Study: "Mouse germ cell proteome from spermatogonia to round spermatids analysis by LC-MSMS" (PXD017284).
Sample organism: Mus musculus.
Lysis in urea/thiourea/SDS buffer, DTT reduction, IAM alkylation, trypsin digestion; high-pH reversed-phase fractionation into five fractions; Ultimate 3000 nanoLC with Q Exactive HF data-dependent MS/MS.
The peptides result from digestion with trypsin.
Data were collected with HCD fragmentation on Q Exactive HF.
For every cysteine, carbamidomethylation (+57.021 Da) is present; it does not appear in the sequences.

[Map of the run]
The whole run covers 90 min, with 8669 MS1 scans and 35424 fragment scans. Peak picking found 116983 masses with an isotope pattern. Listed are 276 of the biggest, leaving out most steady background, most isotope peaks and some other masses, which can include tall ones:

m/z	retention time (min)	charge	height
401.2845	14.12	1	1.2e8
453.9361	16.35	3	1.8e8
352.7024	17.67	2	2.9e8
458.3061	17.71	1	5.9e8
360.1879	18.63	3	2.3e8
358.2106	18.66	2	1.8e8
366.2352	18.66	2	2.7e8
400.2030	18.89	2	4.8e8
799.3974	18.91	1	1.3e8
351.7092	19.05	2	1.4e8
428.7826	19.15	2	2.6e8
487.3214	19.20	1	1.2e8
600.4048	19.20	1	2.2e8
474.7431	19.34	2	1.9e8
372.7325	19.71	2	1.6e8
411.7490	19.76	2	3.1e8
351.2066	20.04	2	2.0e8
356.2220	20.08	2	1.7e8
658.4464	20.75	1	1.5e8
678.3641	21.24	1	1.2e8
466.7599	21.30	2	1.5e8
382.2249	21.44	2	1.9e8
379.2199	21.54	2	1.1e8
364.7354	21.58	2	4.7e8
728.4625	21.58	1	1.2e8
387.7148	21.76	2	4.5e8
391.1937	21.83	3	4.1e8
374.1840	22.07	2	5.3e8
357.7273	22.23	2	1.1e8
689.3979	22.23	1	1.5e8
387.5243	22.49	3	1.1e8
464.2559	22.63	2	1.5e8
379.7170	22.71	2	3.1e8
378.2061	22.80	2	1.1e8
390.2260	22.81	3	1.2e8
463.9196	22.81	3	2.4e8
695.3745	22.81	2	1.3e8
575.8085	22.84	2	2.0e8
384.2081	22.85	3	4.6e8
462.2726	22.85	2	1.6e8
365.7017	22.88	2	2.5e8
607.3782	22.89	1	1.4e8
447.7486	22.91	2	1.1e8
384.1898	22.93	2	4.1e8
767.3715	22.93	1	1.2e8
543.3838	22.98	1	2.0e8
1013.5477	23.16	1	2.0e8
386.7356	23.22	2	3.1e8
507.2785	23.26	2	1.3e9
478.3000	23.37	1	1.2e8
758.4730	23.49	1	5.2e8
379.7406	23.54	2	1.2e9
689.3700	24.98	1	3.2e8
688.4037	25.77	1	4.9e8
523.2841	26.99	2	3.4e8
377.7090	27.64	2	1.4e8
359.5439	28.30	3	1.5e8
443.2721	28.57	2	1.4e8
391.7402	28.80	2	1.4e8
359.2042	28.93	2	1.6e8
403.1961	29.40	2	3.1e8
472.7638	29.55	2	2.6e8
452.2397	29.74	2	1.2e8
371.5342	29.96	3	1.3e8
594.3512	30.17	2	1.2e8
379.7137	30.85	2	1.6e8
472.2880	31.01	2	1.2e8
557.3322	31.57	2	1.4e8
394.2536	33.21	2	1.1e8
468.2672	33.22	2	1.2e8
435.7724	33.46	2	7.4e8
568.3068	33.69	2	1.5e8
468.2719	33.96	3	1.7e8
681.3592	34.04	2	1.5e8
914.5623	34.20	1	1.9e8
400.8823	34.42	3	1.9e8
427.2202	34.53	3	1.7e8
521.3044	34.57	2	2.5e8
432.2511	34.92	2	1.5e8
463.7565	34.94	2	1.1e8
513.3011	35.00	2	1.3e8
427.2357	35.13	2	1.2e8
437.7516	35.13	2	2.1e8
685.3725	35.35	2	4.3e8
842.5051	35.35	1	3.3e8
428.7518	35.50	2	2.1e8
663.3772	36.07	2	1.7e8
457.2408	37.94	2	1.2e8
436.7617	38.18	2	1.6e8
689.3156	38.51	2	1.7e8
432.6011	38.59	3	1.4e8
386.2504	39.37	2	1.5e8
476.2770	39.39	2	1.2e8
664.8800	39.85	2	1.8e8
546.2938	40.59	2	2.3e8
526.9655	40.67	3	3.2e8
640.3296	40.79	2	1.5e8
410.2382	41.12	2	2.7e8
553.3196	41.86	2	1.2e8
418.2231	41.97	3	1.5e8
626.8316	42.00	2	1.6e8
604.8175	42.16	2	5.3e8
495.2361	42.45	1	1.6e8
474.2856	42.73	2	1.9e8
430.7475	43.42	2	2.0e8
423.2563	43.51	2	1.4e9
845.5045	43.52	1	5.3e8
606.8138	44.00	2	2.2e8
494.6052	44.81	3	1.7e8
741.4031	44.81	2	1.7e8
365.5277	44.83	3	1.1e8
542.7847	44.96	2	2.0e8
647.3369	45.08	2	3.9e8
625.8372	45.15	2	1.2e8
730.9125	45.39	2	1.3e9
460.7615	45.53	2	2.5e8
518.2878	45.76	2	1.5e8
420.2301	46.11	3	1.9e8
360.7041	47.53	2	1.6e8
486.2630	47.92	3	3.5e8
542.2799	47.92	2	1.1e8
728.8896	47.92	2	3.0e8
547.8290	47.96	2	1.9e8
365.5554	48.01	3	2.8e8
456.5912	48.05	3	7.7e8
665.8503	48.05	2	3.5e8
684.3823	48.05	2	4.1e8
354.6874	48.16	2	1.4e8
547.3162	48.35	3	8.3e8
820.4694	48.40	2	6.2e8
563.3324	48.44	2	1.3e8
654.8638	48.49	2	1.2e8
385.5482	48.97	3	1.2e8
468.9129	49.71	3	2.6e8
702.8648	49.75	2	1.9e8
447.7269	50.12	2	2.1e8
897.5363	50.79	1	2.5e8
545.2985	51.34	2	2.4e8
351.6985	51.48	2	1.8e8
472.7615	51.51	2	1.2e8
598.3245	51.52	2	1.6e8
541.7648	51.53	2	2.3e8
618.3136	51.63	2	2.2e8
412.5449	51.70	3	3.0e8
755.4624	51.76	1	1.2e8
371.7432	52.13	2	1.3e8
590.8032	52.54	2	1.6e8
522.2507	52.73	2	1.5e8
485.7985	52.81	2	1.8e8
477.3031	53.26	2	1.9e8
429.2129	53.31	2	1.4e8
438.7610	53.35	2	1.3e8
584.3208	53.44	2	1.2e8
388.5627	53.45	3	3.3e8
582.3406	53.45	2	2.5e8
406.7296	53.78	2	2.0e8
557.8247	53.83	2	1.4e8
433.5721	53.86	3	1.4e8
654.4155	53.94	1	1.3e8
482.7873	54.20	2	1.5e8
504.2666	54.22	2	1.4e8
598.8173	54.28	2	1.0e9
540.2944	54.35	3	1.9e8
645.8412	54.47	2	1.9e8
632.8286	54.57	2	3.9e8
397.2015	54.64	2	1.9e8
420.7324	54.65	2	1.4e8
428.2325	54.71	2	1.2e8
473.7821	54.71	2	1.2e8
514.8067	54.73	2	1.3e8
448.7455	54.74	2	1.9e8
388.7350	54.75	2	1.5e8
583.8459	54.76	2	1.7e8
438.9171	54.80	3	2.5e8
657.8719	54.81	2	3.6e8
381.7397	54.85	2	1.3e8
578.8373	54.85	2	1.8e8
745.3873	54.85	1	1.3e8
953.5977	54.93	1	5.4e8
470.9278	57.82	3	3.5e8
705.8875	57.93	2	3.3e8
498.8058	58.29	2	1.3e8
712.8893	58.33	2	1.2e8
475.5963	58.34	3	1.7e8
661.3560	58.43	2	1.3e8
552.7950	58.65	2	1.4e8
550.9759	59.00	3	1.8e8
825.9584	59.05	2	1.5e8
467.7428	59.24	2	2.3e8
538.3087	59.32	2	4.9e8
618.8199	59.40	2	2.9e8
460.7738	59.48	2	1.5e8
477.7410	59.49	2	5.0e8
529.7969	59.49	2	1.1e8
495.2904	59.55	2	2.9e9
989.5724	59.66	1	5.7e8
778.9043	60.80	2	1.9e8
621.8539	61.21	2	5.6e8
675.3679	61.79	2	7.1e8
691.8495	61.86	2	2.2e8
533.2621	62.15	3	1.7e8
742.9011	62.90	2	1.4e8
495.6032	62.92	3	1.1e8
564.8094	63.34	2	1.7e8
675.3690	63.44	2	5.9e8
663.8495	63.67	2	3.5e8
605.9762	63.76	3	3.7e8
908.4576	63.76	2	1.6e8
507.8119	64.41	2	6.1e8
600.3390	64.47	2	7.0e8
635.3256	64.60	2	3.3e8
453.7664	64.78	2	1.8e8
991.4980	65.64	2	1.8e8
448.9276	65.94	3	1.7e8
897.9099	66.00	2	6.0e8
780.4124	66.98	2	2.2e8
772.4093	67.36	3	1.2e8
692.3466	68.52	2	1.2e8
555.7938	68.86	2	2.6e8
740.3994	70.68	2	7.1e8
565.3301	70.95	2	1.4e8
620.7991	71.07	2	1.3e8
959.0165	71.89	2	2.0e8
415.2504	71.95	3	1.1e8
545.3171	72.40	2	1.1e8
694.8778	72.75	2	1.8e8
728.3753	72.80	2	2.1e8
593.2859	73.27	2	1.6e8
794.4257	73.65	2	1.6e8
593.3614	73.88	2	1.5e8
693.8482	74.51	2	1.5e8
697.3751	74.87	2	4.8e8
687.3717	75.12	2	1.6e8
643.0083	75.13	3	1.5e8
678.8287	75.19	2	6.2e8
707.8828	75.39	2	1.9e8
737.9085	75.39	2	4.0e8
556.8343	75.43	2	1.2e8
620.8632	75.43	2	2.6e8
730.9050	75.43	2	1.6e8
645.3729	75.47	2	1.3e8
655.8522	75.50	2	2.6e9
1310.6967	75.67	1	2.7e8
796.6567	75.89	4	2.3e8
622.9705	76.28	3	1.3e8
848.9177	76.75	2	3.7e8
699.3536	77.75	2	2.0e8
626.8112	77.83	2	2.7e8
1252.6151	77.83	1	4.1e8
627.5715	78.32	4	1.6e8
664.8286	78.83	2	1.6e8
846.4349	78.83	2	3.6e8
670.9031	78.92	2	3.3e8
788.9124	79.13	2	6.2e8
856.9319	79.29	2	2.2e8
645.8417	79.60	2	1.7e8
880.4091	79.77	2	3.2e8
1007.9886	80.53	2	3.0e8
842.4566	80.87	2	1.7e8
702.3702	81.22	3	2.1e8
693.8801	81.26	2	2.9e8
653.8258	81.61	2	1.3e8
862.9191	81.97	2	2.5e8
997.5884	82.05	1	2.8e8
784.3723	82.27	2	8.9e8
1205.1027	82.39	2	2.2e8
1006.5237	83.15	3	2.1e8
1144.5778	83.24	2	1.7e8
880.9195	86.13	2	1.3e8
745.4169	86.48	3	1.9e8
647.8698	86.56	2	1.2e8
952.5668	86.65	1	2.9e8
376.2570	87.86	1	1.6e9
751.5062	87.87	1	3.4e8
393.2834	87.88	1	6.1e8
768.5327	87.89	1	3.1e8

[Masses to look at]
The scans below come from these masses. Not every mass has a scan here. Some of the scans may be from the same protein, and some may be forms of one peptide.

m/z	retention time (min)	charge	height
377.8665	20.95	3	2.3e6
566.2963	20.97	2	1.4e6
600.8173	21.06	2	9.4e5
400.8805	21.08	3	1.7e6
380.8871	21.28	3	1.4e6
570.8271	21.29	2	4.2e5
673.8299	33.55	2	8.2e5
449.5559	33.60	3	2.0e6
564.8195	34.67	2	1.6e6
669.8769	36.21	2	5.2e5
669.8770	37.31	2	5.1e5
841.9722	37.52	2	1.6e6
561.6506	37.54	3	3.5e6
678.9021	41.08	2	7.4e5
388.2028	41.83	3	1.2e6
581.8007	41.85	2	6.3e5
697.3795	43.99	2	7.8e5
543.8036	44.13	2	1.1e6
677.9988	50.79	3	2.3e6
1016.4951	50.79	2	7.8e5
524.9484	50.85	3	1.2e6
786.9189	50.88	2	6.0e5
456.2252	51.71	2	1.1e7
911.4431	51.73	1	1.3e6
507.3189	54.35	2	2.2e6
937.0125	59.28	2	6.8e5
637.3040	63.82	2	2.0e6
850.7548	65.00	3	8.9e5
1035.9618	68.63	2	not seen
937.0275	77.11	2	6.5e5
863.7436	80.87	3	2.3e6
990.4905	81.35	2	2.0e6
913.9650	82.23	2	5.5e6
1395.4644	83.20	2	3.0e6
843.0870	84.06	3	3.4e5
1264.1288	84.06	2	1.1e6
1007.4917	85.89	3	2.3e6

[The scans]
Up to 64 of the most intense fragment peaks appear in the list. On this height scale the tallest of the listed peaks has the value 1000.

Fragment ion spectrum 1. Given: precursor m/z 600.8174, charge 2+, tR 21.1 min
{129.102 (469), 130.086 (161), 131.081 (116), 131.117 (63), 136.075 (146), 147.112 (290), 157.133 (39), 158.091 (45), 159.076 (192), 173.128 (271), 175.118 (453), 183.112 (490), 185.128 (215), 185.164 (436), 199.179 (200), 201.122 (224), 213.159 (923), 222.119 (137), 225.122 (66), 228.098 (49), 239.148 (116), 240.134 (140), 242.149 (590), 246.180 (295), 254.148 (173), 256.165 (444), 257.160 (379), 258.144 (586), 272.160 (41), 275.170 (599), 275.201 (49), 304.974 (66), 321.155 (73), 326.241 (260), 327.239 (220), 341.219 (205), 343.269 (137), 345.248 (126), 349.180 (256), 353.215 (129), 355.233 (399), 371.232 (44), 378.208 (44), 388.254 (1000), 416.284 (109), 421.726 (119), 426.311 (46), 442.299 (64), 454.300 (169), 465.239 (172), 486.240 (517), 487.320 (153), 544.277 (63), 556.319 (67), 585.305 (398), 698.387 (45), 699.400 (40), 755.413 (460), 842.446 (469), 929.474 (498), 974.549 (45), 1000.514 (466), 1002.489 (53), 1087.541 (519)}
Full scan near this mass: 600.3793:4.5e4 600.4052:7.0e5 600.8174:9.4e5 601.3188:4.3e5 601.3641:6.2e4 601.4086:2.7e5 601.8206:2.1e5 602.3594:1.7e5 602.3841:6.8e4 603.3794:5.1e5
Fragment annotation: 175.12 y1 | 349.18 y3 | 486.24 y4 | 585.31 y5 | 698.39 y6 | 755.41 y7 | 378.21 y7++ | 842.45 y8 | 421.73 y8++ | 929.47 y9 | 465.24 y9++ | 1000.51 y10 | 1087.54 y11 | 544.28 y11++ | 201.12 b2 | 272.16 b3 | 158.09 y1-NH3 | 183.11 b2-H2O | 254.15 b3-H2O | 173.13 a2 | 240.13 internal-SGL-H2O | 258.14 internal-SGL
First choice: ISASSGLVHSSR
Reliability: 99%
Source protein: Kinesin-like protein KIF14 (Kif14, L0N7N1)

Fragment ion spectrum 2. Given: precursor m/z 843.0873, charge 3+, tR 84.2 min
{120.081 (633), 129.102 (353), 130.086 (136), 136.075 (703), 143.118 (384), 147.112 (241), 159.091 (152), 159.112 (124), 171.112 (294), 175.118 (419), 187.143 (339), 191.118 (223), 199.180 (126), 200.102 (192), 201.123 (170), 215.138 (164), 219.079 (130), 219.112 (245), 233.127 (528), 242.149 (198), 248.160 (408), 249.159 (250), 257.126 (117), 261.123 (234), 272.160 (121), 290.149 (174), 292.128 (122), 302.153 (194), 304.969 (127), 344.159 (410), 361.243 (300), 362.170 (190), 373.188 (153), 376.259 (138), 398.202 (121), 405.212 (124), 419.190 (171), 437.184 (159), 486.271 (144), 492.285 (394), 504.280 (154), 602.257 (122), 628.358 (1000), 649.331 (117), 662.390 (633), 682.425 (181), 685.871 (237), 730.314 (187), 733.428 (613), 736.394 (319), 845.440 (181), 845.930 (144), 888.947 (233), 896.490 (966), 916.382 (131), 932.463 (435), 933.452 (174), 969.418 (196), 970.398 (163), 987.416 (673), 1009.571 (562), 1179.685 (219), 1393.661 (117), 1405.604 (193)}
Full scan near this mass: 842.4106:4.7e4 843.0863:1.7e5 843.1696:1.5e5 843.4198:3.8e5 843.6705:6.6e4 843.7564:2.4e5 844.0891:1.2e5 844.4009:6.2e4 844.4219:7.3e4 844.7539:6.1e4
Fragment annotation: 147.11 y1 | 248.16 y2 | 361.24 y3 | 492.29 y4 | 662.39 y6 | 733.43 y7 | 896.49 y8 | 1009.57 y9 | 1179.69 y11 | 171.11 b2 | 602.26 b6 | 730.31 b7 | 916.38 b9 | 987.42 b10 | 1405.60 b14 | 129.10 y1-H2O | 130.09 y1-NH3 | 969.42 b10-H2O | 970.40 b10-NH3 | 143.12 a2 | 187.14 internal-LT-CO | 215.14 internal-LT | 233.13 internal-PY-CO | 242.15 internal-AGI | 257.13 internal-QQ | 261.12 internal-PY | 272.16 internal-TGI | 292.13 internal-YAG | 302.15 internal-GIM | 344.16 internal-PYT-H2O | 362.17 internal-PYT | 373.19 internal-AGIM | 405.21 internal-LYAG | 419.19 internal-PYTG | 136.08 Imm-Y
First choice: AVDGMQQEGAPYTGILYAGIMLTK
Reliability: 99%
Source protein: Trifunctional purine biosynthetic protein adenosine-3 (Gart, Q64737)

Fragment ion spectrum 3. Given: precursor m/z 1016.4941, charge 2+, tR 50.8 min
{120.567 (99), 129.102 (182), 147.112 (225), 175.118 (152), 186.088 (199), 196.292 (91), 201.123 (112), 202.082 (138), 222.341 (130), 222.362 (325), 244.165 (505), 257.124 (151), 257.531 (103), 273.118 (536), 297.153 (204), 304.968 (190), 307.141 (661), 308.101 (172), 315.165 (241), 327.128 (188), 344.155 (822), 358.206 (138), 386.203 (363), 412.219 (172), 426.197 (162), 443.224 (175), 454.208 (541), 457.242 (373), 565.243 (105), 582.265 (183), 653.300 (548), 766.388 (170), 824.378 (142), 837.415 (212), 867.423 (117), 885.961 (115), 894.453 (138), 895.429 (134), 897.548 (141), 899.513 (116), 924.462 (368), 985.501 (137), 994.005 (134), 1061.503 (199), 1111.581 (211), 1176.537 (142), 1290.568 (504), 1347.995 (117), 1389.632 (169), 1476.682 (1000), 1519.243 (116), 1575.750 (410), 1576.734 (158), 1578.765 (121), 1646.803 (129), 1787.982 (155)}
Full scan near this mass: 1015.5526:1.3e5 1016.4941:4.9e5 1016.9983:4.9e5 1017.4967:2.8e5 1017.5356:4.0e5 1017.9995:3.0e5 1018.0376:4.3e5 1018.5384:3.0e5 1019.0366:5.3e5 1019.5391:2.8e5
Fragment annotation: 147.11 y1 | 307.14 y2 | 454.21 y3 | 582.27 y4 | 653.30 y5 | 766.39 y6 | 837.42 y7 | 924.46 y8 | 1061.50 y9 | 1176.54 y10 | 1290.57 y11 | 1389.63 y12 | 1476.68 y13 | 1575.75 y14 | 1646.80 y15 | 201.12 b2 | 315.17 b3 | 386.20 b4 | 457.24 b5 | 1578.77 b16 | 129.10 y1-H2O | 565.24 y4-NH3 | 297.15 b3-H2O | 358.21 a4 | 186.09 internal-NA | 202.08 internal-SN | 257.12 internal-NAA | 273.12 internal-SNA | 344.16 internal-SNAA
First choice: ISNAAVSVNDHSALAQFCK
Reliability: 99%
Source protein: Trifunctional purine biosynthetic protein adenosine-3 (Gart, Q64737)

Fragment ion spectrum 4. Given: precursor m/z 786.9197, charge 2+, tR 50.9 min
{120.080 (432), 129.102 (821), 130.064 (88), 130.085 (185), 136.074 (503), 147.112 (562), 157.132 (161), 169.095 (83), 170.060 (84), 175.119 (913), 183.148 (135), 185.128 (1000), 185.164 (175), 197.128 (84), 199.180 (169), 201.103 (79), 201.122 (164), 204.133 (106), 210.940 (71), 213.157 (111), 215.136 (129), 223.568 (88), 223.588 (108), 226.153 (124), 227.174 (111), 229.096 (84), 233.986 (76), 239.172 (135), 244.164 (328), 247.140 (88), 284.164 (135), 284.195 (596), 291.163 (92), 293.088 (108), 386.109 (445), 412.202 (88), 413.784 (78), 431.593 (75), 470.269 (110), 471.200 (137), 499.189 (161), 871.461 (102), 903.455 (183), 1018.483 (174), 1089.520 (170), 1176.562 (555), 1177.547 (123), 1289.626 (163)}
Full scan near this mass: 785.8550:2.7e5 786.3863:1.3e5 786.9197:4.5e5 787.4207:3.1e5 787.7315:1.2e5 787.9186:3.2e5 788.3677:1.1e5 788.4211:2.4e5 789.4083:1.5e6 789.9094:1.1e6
Fragment annotation: 147.11 y1 | 470.27 y4 | 903.46 y8 | 1018.48 y9 | 1089.52 y10 | 1176.56 y11 | 1289.63 y12 | 185.13 b2 | 284.20 b3 | 129.10 y1-H2O | 130.09 y1-NH3 | 157.13 a2 | 185.16 internal-VL-CO | 201.12 internal-LS | 213.16 internal-VL | 120.08 Imm-F
First choice: LAVLSADTGFQSVHK
Reliability: 99%
Source protein: Zinc finger, MYM-type 6 (Zmym6, Q8BS54)

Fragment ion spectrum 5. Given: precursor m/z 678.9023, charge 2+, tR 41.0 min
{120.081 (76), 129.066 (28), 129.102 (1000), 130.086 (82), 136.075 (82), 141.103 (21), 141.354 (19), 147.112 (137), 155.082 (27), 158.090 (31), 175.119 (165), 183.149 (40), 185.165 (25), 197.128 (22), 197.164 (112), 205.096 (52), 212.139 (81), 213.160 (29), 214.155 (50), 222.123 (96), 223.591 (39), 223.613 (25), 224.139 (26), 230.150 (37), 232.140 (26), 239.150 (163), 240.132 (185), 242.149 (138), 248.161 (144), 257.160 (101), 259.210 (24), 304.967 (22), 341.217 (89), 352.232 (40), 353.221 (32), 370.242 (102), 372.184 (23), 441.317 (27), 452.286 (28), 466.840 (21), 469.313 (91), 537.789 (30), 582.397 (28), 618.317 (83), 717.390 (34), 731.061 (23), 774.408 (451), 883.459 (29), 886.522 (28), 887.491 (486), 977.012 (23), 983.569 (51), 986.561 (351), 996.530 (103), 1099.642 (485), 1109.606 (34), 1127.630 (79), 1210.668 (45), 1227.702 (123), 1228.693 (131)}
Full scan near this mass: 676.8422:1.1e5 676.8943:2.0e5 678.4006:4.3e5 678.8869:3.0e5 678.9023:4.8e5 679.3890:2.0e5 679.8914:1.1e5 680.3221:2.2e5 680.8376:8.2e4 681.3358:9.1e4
Fragment annotation: 175.12 y1 | 618.32 y5 | 717.39 y6 | 774.41 y7 | 887.49 y8 | 986.56 y9 | 1099.64 y10 | 1227.70 y11 | 257.16 b2 | 370.24 b3 | 469.31 b4 | 582.40 b5 | 158.09 y1-NH3 | 1210.67 y11-NH3 | 239.15 b2-H2O | 240.13 b2-NH3 | 352.23 b3-H2O | 353.22 b3-NH3 | 452.29 b4-NH3 | 441.32 a4 | 185.17 internal-LV-CO | 213.16 internal-LV | 214.16 internal-QL-CO | 242.15 internal-QL | 341.22 internal-QLV
First choice: KQLVIGVNEVTR at M+1
Reliability: 99%
Source protein: Ribonuclease P protein subunit p38 (Rpp38, Q80UU2)

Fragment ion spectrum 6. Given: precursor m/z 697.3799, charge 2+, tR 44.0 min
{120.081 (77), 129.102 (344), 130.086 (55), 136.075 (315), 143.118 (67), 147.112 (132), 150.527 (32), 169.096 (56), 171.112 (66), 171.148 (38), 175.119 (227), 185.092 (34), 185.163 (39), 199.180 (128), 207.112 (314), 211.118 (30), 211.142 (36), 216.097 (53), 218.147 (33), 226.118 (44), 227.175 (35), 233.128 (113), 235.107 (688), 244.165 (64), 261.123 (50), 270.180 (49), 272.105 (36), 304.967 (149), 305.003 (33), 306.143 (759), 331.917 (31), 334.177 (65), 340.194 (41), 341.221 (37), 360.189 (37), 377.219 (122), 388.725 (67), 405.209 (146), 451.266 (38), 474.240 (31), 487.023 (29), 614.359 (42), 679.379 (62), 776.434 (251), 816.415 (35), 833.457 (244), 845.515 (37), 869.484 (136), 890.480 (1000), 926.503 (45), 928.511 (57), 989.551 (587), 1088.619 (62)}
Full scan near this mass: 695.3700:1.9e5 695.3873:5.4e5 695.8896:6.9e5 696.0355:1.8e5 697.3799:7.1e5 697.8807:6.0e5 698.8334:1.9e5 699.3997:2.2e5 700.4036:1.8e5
Fragment annotation: 175.12 y1 | 679.38 y7 | 340.19 y7++ | 776.43 y8 | 388.73 y8++ | 833.46 y9 | 890.48 y10 | 989.55 y11 | 1088.62 y12 | 235.11 b2 | 306.14 b3 | 405.21 b4 | 451.27 y4-NH3 | 207.11 a2 | 377.22 a4 | 143.12 internal-AV-CO | 171.11 internal-AV | 270.18 internal-AVV | 334.18 internal-YAV | 136.08 Imm-Y
First choice: AYAVVGGPPGGPPVR
Reliability: 99%
Source protein: Segment polarity protein dishevelled homolog DVL-1 (Dvl1, P51141)

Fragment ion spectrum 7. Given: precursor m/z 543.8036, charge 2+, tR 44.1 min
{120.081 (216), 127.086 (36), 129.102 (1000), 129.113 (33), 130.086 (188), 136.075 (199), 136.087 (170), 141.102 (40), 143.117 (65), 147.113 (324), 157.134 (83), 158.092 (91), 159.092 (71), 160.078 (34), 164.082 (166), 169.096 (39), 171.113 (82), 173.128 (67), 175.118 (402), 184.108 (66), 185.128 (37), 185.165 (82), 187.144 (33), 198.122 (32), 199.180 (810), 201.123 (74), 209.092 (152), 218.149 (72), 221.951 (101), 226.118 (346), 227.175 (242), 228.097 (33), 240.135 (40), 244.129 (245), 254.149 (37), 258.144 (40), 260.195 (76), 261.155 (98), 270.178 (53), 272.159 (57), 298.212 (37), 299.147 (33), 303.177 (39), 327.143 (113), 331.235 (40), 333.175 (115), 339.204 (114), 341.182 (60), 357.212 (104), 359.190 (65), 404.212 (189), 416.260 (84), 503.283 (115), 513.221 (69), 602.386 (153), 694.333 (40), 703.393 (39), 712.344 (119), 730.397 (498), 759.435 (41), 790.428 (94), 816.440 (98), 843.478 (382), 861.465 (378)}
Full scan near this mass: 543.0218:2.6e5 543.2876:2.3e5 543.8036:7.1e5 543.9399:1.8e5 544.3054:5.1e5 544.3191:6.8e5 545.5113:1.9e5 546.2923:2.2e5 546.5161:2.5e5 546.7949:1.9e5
Fragment annotation: 175.12 y1 | 416.26 y3 | 730.40 y5 | 843.48 y6 | 244.13 b2 | 357.21 b3 | 158.09 y1-NH3 | 226.12 b2-H2O | 339.20 b3-H2O | 129.11 Imm-R | 159.09 Imm-W
First choice: DKLWQQLR
Reliability: 85%
Source protein: Oxygen-dependent coproporphyrinogen-III oxidase, mitochondrial (Cpox, P36552)
Looks chimeric with: LIASSLVAGEK/2 at m/z 544.32, with 147.11 y1 | 227.18 b2 | 298.21 b3 | 333.18 y3 | 404.21 y4 | 503.28 y5 | 703.39 y7 | 790.43 y8 | 861.47 y9

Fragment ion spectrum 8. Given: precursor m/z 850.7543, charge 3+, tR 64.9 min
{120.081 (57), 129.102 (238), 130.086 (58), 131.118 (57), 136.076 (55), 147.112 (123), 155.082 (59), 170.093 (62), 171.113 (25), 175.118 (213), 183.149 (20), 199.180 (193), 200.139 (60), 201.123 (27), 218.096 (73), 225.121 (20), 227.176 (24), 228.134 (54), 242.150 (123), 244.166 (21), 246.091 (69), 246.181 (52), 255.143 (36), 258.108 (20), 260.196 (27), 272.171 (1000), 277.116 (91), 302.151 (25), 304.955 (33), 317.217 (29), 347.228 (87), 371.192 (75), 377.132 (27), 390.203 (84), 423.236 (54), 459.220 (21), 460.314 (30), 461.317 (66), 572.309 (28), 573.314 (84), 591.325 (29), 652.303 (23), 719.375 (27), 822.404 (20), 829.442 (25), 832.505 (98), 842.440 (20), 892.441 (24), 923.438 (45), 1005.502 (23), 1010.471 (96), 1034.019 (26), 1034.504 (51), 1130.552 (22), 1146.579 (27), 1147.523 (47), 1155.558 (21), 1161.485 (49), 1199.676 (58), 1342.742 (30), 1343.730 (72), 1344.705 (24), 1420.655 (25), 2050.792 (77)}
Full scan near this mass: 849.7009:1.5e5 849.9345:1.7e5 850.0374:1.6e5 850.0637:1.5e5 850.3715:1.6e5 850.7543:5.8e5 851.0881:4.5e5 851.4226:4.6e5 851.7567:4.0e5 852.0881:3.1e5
Fragment annotation: 175.12 y1 | 272.17 y2 | 822.40 y7 | 923.44 y8 | 1010.47 y9 | 1147.52 y10 | 1420.66 y12 | 892.44 y15++ | 1005.50 y17++ | 242.15 b2 | 371.19 b3 | 255.14 y2-NH3 | 225.12 b2-NH3 | 155.08 internal-GP | 171.11 internal-LG | 199.18 internal-IL-CO | 227.18 internal-IL | 258.11 internal-QE | 120.08 Imm-F
First choice: IQELGPEHILCLHSTTACFAPR
Reliability: 99%
Source protein: O-phosphoseryl-tRNA(Sec) selenium transferase (Sepsecs, Q6P6M7)

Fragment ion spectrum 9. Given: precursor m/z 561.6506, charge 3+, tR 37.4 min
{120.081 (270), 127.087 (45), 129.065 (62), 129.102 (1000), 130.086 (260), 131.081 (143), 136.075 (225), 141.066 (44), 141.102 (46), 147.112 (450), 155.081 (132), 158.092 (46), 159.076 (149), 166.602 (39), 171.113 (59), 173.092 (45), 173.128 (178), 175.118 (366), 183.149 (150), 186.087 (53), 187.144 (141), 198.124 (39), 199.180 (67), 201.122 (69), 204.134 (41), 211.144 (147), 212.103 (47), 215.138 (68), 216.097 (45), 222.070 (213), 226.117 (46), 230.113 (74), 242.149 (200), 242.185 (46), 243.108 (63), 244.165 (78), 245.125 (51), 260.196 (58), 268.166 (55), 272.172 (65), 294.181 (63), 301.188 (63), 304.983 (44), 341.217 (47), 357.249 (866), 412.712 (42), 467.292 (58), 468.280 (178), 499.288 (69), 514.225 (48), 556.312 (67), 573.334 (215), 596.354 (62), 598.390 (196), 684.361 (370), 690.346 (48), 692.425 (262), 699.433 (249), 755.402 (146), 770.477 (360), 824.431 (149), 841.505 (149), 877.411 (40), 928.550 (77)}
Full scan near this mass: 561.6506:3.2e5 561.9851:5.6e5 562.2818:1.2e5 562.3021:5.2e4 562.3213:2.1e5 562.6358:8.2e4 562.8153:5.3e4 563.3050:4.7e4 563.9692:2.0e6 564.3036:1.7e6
Fragment annotation: 147.11 y1 | 260.20 y2 | 357.25 y3 | 598.39 y5 | 699.43 y6 | 770.48 y7 | 841.51 y8 | 928.55 y9 | 242.19 b2 | 499.29 b5 | 556.31 b6 | 684.36 b7 | 755.40 b8 | 129.10 y1-H2O | 130.09 y1-NH3 | 467.29 y4-H2O | 468.28 y4-NH3 | 341.22 y6-H2O++ | 824.43 b9-H2O | 412.71 b9-H2O++ | 131.08 internal-AS-CO | 141.07 internal-AS-H2O | 155.08 internal-AT-H2O | 158.09 internal-GQ-CO | 159.08 internal-AS | 173.09 internal-AT | 183.15 internal-PL-CO | 186.09 internal-GQ | 187.14 internal-TL-CO | 198.12 internal-QP-CO | 211.14 internal-PL | 212.10 internal-ASA-H2O | 215.14 internal-TL | 226.12 internal-QP | 230.11 internal-ASA | 242.15 internal-LQ | 243.11 internal-GGQ
First choice: KLAEGGQASAATLQPLK
Reliability: 99%
Source protein: Ribonuclease P protein subunit p38 (Rpp38, Q80UU2)

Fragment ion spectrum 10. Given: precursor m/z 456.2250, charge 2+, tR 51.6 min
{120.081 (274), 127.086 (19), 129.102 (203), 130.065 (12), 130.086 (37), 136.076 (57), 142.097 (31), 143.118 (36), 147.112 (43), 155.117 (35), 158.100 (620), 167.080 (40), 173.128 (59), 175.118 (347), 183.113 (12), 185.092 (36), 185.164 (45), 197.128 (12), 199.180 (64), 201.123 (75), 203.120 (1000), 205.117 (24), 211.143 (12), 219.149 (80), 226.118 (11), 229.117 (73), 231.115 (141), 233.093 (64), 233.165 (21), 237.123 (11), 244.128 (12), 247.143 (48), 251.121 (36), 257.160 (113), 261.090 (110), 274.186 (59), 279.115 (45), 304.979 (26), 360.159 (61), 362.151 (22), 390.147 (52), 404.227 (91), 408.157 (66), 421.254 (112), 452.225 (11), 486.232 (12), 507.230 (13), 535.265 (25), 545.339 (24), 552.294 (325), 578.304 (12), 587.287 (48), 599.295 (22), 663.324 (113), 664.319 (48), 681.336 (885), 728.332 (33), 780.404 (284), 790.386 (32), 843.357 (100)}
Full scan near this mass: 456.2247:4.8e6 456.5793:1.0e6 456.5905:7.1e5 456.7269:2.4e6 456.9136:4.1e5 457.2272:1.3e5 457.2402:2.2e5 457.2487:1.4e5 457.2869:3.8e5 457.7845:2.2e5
Fragment annotation: 175.12 y1 | 274.19 y2 | 421.25 y3 | 552.29 y4 | 681.34 y5 | 780.40 y6 | 231.12 b2 | 360.16 b3 | 257.16 y2-NH3 | 404.23 y3-NH3 | 535.27 y4-NH3 | 663.32 y5-H2O | 203.12 a2 | 201.12 internal-VE-CO | 219.15 internal-FV-CO | 229.12 internal-VE | 233.09 internal-EM-CO | 247.14 internal-FV | 251.12 internal-MF-CO | 261.09 internal-EM | 279.12 internal-MF | 390.15 internal-EMF-H2O | 408.16 internal-EMF | 120.08 Imm-F
First choice: MVEMFVR
Reliability: 99%
Source protein: BRISC and BRCA1-A complex member 1 (Babam1, Q3UI43)
Looks chimeric with: IIGLKDEFYNR/3 at m/z 456.58, with 452.23 y3 | 599.30 y4 | 728.33 y5 | 843.36 y6

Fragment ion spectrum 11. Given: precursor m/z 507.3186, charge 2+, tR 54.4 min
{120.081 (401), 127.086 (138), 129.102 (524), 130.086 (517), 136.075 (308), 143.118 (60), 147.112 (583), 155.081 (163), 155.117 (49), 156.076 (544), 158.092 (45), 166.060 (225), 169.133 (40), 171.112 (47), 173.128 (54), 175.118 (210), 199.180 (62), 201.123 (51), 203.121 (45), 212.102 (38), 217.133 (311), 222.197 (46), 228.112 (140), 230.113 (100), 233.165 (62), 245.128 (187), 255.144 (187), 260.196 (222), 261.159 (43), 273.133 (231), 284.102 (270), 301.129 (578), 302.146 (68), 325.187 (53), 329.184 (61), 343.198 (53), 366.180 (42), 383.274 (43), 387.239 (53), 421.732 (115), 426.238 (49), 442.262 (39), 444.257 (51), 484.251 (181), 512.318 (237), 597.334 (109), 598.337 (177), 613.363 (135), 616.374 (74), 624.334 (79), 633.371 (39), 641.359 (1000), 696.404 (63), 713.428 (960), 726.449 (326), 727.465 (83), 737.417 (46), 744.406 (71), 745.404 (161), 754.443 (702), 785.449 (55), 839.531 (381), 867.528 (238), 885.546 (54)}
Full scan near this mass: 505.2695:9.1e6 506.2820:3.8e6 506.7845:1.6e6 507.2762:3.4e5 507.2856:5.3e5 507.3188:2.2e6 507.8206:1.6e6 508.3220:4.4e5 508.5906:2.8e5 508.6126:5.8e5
Fragment annotation: 147.11 y1 | 260.20 y2 | 383.27 b3 | 512.32 b4 | 641.36 b5 | 754.44 b6 | 867.53 b7 | 129.10 y1-H2O | 130.09 y1-NH3 | 624.33 b5-NH3 | 737.42 b6-NH3 | 613.36 a5 | 726.45 a6 | 839.53 a7
First choice: RLLEELLK
Reliability: 99%
Source protein: Phosphatidylinositide phosphatase SAC2 (Inpp5f, Q8CDA1)

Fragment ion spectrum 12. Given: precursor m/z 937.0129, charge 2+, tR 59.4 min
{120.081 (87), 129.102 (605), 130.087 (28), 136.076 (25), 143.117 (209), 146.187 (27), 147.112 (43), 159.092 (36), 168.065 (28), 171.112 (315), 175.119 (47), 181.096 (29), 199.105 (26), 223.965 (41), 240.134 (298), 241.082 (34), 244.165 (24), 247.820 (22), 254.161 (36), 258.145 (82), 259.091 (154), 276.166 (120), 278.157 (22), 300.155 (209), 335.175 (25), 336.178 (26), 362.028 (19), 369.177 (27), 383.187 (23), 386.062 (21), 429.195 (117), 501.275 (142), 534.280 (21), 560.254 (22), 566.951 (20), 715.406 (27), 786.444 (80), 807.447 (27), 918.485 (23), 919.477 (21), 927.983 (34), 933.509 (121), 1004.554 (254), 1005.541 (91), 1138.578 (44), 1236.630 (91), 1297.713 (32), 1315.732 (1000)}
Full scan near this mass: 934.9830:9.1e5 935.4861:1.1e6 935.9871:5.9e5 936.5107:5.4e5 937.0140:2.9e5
Fragment annotation: 175.12 y1 | 501.28 y5 | 715.41 y7 | 786.44 y8 | 933.51 y9 | 1004.55 y10 | 1315.73 y13 | 171.11 b2 | 300.16 b3 | 429.20 b4 | 1297.71 y13-H2O | 143.12 a2 | 181.10 internal-PT-H2O | 199.11 internal-PT | 240.13 internal-PAA | 241.08 internal-EE-H2O | 258.15 internal-EK | 259.09 internal-EE | 120.08 Imm-F
First choice: GLEEKPTIAFATIPAASR at M+1
Reliability: 99%
Source protein: Forkhead box protein K1 (Foxk1, P42128)

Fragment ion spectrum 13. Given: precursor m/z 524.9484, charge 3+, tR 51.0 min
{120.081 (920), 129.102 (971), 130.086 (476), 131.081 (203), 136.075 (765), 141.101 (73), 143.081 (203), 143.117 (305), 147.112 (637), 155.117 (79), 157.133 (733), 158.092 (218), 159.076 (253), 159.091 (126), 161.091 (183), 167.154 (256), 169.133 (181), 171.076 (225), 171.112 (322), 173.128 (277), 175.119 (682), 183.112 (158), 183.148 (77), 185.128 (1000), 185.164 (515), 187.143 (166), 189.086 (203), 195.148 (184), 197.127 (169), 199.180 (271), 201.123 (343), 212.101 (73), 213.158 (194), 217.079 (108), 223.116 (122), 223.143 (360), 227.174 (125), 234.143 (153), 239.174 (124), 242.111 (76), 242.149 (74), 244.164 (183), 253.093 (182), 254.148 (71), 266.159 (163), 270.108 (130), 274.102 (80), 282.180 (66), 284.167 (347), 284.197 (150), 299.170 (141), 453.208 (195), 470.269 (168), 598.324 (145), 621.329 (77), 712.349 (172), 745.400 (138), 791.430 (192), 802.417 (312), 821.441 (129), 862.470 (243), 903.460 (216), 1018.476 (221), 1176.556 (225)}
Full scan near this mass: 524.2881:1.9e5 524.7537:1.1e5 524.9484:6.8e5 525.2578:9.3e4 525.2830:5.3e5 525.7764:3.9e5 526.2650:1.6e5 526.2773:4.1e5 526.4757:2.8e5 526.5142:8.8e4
The same neutral mass as scan 4, at another charge and at about the same time. Shared peaks include scan 4's b2, b3, y1, y4, y8, y9 and y11.
Fragment annotation: 147.11 y1 | 284.17 y2 | 470.27 y4 | 598.32 y5 | 745.40 y6 | 802.42 y7 | 903.46 y8 | 1018.48 y9 | 1176.56 y11 | 185.13 b2 | 284.20 b3 | 129.10 y1-H2O | 130.09 y1-NH3 | 266.16 y2-H2O | 157.13 a2 | 274.10 internal-SAD | 120.08 Imm-F
First choice: LAVLSADTGFQSVHK
Reliability: 99%
Source protein: Zinc finger, MYM-type 6 (Zmym6, Q8BS54)

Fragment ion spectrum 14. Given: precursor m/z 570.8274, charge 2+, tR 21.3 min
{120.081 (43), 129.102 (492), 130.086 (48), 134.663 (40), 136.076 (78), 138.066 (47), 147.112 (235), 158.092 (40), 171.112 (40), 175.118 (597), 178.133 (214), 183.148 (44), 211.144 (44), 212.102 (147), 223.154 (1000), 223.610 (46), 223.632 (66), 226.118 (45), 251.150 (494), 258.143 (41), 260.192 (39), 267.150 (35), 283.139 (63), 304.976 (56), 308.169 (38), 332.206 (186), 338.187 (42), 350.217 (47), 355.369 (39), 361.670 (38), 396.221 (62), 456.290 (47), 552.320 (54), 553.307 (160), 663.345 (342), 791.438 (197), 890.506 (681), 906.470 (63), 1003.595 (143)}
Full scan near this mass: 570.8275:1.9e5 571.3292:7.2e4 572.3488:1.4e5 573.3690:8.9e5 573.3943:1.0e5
Fragment annotation: 175.12 y1 | 663.35 y5 | 791.44 y6 | 396.22 y6++ | 890.51 y7 | 1003.60 y8 | 251.15 b2 | 350.22 b3 | 158.09 y1-NH3 | 332.21 b3-H2O | 223.15 a2 | 183.15 internal-PL-CO | 211.14 internal-PL | 136.08 Imm-Y
First choice: HIVKPLYDR
Reliability: 99%
Source protein: Protein FAM13B (Fam13b, Q8K2H3)

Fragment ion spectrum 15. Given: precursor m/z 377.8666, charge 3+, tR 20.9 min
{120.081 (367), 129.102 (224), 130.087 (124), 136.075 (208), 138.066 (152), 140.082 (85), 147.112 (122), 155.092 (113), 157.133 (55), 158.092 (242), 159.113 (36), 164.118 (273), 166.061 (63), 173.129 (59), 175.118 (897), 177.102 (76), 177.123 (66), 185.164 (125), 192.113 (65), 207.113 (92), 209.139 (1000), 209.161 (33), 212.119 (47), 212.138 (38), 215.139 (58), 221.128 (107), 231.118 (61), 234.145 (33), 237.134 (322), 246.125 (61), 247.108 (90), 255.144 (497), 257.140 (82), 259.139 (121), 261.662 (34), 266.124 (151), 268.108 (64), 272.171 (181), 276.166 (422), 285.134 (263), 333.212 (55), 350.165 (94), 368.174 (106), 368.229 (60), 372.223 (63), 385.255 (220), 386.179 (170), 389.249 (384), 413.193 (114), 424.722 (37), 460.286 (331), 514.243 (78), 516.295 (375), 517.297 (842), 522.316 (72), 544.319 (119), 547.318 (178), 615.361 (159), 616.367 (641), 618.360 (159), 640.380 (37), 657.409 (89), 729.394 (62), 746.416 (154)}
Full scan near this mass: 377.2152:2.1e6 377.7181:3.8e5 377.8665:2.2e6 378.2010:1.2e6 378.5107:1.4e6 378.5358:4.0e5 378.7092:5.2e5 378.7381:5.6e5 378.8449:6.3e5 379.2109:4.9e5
Fragment annotation: 175.12 y1 | 276.17 y2 | 389.25 y3 | 460.29 y4 | 547.32 y5 | 618.36 y6 | 746.42 y7 | 386.18 b3 | 514.24 b4 | 158.09 y1-NH3 | 259.14 y2-NH3 | 372.22 y3-NH3 | 729.39 y7-NH3 | 368.17 b3-H2O | 221.13 a2 | 413.19 internal-FHQ | 120.08 Imm-F
First choice: TFHQASALTR
Reliability: 99%
Source protein: Zinc finger protein 655 (Znf655, Q9CZP3)

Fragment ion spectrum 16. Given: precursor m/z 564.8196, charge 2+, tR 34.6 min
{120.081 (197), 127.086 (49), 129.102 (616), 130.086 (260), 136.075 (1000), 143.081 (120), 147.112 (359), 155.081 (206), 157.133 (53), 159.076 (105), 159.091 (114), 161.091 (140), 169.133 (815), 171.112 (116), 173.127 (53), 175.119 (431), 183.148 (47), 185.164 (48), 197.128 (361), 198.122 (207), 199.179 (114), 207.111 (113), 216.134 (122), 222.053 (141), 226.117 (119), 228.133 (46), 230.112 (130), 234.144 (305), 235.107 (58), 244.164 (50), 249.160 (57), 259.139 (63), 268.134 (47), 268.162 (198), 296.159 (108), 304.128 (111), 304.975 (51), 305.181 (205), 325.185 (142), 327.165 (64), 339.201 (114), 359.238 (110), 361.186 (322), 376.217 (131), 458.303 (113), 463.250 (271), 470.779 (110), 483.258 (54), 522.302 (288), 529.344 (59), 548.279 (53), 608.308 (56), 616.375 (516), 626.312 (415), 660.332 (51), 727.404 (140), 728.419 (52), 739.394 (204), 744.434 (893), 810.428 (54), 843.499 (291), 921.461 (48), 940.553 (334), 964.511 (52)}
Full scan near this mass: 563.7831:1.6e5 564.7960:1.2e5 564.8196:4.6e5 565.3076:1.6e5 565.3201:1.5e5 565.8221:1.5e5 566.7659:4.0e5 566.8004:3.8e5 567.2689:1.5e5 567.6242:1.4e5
Fragment annotation: 175.12 y1 | 359.24 y3 | 458.30 y4 | 529.34 y5 | 616.38 y6 | 744.43 y7 | 843.50 y8 | 940.55 y9 | 470.78 y9++ | 727.40 y7-NH3 | 161.09 a2 | 325.19 internal-PVQ
First choice: STPVQSAVLAR
Reliability: 99%
Source protein: Zinc finger, MYM-type 6 (Zmym6, Q8BS54)

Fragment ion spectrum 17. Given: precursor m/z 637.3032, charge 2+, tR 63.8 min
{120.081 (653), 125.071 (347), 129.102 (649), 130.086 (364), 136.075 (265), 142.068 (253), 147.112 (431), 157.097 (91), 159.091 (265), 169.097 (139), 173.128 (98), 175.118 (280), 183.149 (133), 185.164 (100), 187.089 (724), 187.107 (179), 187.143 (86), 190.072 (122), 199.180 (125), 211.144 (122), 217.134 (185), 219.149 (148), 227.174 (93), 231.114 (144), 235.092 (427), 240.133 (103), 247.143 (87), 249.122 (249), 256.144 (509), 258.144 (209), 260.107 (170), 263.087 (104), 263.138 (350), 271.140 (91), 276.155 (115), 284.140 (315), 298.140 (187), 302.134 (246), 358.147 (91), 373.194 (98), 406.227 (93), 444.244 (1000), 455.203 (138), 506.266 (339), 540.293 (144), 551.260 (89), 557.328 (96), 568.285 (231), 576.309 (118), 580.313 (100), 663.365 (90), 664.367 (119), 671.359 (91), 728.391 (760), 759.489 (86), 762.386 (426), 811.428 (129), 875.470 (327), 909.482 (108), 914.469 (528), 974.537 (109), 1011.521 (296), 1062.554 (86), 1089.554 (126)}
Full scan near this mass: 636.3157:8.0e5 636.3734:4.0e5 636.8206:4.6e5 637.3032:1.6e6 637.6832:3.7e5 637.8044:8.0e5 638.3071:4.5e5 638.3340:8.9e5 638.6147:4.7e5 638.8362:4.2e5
Fragment annotation: 147.11 y1 | 276.16 y2 | 444.24 y4 | 557.33 y5 | 728.39 y7 | 914.47 y8 | 1011.52 y9 | 506.27 y9++ | 263.09 b2 | 129.10 y1-H2O | 130.09 y1-NH3 | 258.14 y2-H2O | 235.09 a2 | 298.14 internal-PAE | 358.15 internal-WGN | 455.20 internal-PWGN | 568.29 internal-PWGNL | 159.09 Imm-W
First choice: MMPWGNLPAEK
Reliability: 99%
Source protein: CREB-regulated transcription coactivator 2 (Crtc2, Q3U182)

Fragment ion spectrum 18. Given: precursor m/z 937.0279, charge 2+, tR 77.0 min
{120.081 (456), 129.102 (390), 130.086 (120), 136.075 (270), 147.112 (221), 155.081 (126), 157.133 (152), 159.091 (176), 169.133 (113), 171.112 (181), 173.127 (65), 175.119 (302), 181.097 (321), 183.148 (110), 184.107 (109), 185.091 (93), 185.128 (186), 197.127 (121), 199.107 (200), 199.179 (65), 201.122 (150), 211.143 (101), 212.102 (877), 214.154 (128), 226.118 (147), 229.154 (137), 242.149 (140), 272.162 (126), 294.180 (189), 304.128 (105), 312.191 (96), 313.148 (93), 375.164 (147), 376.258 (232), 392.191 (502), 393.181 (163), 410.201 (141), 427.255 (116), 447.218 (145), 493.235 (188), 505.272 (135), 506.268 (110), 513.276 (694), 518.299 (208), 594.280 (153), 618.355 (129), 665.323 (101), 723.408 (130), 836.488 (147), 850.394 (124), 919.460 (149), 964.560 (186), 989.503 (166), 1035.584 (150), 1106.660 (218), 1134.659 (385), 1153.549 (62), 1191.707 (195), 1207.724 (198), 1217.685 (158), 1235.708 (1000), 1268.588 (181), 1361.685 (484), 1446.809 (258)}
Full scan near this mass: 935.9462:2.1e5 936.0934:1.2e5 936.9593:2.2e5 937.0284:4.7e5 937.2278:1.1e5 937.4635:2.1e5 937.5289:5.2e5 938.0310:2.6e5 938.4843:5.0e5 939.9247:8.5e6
Fragment annotation: 229.15 y2 | 427.26 y4 | 513.28 b4 | 723.41 b6 | 836.49 b7 | 964.56 b8 | 1035.58 b9 | 518.30 b9++ | 1134.66 b10 | 1235.71 b11 | 618.36 b11++ | 1446.81 b13 | 211.14 y2-H2O | 312.19 y3-H2O | 1217.69 b11-H2O | 1106.66 a10 | 313.15 internal-TPN | 410.20 internal-TPNP
First choice: RIQDPLLQAVTPNPTLP
Reliability: 99%
Source protein: tRNA (guanine-N(7)-)-methyltransferase (Mettl1, Q9Z120)

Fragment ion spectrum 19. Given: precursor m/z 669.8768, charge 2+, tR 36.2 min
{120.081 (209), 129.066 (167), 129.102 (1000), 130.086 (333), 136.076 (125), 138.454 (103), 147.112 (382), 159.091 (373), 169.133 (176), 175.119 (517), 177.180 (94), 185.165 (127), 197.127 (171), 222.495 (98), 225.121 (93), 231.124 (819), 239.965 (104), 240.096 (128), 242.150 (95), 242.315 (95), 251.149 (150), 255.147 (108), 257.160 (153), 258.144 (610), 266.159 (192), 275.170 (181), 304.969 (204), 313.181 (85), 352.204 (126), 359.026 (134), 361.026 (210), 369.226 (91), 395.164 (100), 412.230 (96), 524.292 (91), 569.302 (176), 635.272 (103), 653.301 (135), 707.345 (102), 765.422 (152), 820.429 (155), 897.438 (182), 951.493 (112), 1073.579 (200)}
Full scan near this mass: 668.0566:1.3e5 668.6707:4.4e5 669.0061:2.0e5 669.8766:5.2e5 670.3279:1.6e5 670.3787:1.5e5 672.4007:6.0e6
Fragment annotation: 147.11 y1 | 275.17 y2 | 266.16 b2 | 765.42 b7 | 951.49 b8 | 129.10 y1-H2O | 130.09 y1-NH3 | 257.16 y2-H2O | 258.14 y2-NH3 | 159.09 Imm-W
First choice: KHTLGEVWIQK
Reliability: 99%
Source protein: 60S ribosomal export protein NMD3 (Nmd3, Q99L48)

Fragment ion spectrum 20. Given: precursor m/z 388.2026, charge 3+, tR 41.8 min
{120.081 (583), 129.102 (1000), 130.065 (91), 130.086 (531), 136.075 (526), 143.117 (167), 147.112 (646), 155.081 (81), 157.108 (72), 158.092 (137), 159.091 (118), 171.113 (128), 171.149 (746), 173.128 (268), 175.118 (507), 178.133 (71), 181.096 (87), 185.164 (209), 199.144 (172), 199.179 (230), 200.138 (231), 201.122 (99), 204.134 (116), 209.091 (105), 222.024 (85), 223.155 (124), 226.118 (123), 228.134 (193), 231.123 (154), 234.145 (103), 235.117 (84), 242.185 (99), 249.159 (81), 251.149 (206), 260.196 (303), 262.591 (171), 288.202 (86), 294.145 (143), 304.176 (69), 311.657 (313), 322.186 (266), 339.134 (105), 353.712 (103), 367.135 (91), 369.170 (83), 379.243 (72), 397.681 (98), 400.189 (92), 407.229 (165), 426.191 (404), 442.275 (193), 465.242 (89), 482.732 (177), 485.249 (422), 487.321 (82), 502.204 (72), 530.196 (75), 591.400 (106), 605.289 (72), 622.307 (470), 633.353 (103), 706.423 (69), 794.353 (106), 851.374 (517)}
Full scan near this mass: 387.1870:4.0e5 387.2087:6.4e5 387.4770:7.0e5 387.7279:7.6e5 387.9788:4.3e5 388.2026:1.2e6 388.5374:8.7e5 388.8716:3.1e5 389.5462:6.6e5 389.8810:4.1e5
Fragment annotation: 175.12 y1 | 322.19 y2 | 485.25 y3 | 622.31 y4 | 311.66 y4++ | 369.17 y5++ | 794.35 y6 | 397.68 y6++ | 851.37 y7 | 426.19 y7++ | 482.73 y8++ | 199.14 b2 | 157.11 y1-H2O | 158.09 y1-NH3 | 304.18 y2-H2O | 171.15 a2 | 143.12 internal-LG-CO | 171.11 internal-LG | 228.13 internal-LGG | 367.14 internal-GGDH | 120.08 Imm-F | 136.08 Imm-Y
First choice: VVLGGDHYFR
Reliability: 99%
Source protein: Kinesin-like protein KIF14 (Kif14, L0N7N1)

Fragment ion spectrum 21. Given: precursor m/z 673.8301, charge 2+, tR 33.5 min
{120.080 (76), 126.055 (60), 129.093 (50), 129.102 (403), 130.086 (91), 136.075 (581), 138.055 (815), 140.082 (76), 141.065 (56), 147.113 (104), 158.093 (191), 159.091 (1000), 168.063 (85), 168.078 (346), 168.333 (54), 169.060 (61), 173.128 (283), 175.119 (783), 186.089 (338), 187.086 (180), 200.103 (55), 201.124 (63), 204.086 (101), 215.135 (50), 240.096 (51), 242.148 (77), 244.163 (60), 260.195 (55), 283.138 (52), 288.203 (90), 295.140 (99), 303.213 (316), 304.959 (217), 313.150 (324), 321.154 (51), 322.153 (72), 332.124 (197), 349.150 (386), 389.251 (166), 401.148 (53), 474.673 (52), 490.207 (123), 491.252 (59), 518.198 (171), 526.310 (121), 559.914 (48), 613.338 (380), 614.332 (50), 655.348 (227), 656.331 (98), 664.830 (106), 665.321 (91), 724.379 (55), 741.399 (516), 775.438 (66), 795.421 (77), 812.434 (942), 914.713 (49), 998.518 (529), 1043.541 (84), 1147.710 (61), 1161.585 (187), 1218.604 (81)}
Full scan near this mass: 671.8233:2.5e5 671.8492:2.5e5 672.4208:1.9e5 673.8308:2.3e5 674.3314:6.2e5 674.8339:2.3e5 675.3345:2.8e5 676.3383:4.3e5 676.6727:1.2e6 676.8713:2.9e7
Fragment annotation: 175.12 y1 | 288.20 y2 | 389.25 y3 | 526.31 y4 | 613.34 y5 | 741.40 y6 | 812.43 y7 | 998.52 y8 | 1161.59 y9 | 1218.60 y10 | 186.09 b2 | 349.15 b3 | 724.38 y6-NH3 | 491.25 y8-NH3++ | 168.08 b2-H2O | 169.06 b2-NH3 | 332.12 b3-NH3 | 518.20 b4-NH3 | 158.09 a2 | 321.15 a3 | 664.83 p-H2O++ | 665.32 p-NH3++ | 200.10 internal-AQ | 136.08 Imm-Y | 159.09 Imm-W
First choice: QGYWAQSHTLR
Reliability: 99%
Source protein: TBC1 domain family member 24 (Tbc1d24, Q3UUG6)

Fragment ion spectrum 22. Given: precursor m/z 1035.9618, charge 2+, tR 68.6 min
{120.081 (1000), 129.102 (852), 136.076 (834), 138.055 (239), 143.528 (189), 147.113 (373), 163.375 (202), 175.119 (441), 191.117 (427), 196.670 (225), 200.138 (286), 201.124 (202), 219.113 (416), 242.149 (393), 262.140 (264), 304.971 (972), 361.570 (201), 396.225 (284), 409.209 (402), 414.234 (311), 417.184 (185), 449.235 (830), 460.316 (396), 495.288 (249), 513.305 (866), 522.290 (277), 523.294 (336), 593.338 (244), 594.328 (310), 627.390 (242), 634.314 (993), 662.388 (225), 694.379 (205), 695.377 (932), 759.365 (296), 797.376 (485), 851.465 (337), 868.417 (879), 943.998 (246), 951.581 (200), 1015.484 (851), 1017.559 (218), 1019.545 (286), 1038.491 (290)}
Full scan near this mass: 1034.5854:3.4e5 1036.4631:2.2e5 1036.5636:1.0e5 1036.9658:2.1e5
Fragment annotation: 147.11 y1 | 449.24 y5 | 634.31 y7 | 797.38 y8 | 868.42 y9 | 1015.48 y10 | 219.11 b2 | 129.10 y1-H2O | 191.12 a2 | 120.08 Imm-F | 136.08 Imm-Y
First choice: AFEGYNTCLFAYGQTGSGK
Reliability: 90%
Source protein: Kinesin-like protein KIF14 (Kif14, L0N7N1)

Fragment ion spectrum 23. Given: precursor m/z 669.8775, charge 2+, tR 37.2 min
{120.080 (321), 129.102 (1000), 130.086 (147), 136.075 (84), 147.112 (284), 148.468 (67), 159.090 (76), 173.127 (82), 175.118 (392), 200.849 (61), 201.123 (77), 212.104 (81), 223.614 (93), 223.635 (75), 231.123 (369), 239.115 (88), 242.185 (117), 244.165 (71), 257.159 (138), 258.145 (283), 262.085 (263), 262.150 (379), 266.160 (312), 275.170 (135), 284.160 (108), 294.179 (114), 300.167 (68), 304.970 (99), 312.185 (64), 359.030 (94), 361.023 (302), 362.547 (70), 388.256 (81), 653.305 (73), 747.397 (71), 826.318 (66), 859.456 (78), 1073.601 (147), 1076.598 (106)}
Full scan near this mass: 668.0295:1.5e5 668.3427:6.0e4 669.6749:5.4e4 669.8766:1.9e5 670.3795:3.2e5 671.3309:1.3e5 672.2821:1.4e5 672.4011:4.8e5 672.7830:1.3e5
The same precursor as scan 19. Recurring here: scan 19's b2, y1 and y2.
Fragment annotation: 147.11 y1 | 275.17 y2 | 388.26 y3 | 859.46 y7 | 1073.60 y9 | 266.16 b2 | 129.10 y1-H2O | 130.09 y1-NH3 | 257.16 y2-H2O | 258.15 y2-NH3 | 159.09 Imm-W
First choice: KHTLGEVWIQK
Reliability: 99%
Source protein: 60S ribosomal export protein NMD3 (Nmd3, Q99L48)

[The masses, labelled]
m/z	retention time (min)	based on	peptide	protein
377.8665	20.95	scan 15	TFHQASALTR	Znf655
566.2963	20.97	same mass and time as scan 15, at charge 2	TFHQASALTR	Znf655
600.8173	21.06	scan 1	ISASSGLVHSSR	Kif14
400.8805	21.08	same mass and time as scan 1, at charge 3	ISASSGLVHSSR	Kif14
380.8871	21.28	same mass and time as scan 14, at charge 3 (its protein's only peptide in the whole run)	HIVKPLYDR	Fam13b (rests on one peptide)
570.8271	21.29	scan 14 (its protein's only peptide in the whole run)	HIVKPLYDR	Fam13b (rests on one peptide)
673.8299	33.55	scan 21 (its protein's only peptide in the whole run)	QGYWAQSHTLR	Tbc1d24 (rests on one peptide)
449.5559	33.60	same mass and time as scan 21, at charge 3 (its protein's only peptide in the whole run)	QGYWAQSHTLR	Tbc1d24 (rests on one peptide)
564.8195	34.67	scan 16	STPVQSAVLAR	Zmym6
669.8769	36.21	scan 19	KHTLGEVWIQK	Nmd3
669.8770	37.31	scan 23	KHTLGEVWIQK	Nmd3
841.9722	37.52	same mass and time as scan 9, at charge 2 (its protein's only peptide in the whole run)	KLAEGGQASAATLQPLK	Rpp38 (rests on one peptide)
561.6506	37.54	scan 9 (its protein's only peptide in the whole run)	KLAEGGQASAATLQPLK	Rpp38 (rests on one peptide)
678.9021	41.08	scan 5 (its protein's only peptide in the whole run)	KQLVIGVNEVTR at M+1	Rpp38 (rests on one peptide)
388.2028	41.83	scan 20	VVLGGDHYFR	Kif14
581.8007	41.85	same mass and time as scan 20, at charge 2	VVLGGDHYFR	Kif14
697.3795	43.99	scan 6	AYAVVGGPPGGPPVR	Dvl1
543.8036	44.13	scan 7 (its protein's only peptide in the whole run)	DKLWQQLR	Cpox (rests on one peptide)
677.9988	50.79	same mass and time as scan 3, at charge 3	ISNAAVSVNDHSALAQFCK	Gart
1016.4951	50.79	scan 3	ISNAAVSVNDHSALAQFCK	Gart
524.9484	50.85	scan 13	LAVLSADTGFQSVHK	Zmym6
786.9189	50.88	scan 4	LAVLSADTGFQSVHK	Zmym6
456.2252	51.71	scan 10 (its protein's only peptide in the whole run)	MVEMFVR	Babam1 (rests on one peptide)
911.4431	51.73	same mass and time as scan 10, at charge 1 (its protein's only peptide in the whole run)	MVEMFVR	Babam1 (rests on one peptide)
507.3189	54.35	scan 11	RLLEELLK	Inpp5f
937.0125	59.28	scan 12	GLEEKPTIAFATIPAASR at M+1	Foxk1
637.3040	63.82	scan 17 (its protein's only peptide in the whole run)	MMPWGNLPAEK	Crtc2 (rests on one peptide)
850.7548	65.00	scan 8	IQELGPEHILCLHSTTACFAPR	Sepsecs
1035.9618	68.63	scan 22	AFEGYNTCLFAYGQTGSGK	Kif14
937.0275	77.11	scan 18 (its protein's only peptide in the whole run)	RIQDPLLQAVTPNPTLP	Mettl1 (rests on one peptide)
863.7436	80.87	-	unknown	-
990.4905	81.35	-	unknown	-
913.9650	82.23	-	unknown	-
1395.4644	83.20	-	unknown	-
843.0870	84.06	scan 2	AVDGMQQEGAPYTGILYAGIMLTK	Gart
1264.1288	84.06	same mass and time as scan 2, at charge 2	AVDGMQQEGAPYTGILYAGIMLTK	Gart
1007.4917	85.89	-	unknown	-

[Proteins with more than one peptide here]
- Scans 1, 20 and 22: 3 peptides of Kinesin-like protein KIF14 (Kif14, L0N7N1). These scans cover residues 23-34, 470-488 and 923-932 of its 1674 residues.
- Scans 2 and 3: 2 peptides of Trifunctional purine biosynthetic protein adenosine-3 (Gart, Q64737). These scans cover residues 45-63 and 258-281 of its 1010 residues.
- Scans 4, 13 and 16: 2 peptides of Zinc finger, MYM-type 6 (Zmym6, Q8BS54). These scans cover residues 298-308 and 1159-1173 of its 1249 residues.
- Scans 5 and 9: 2 peptides of Ribonuclease P protein subunit p38 (Rpp38, Q80UU2). These scans cover residues 106-117 and 241-257 of its 280 residues.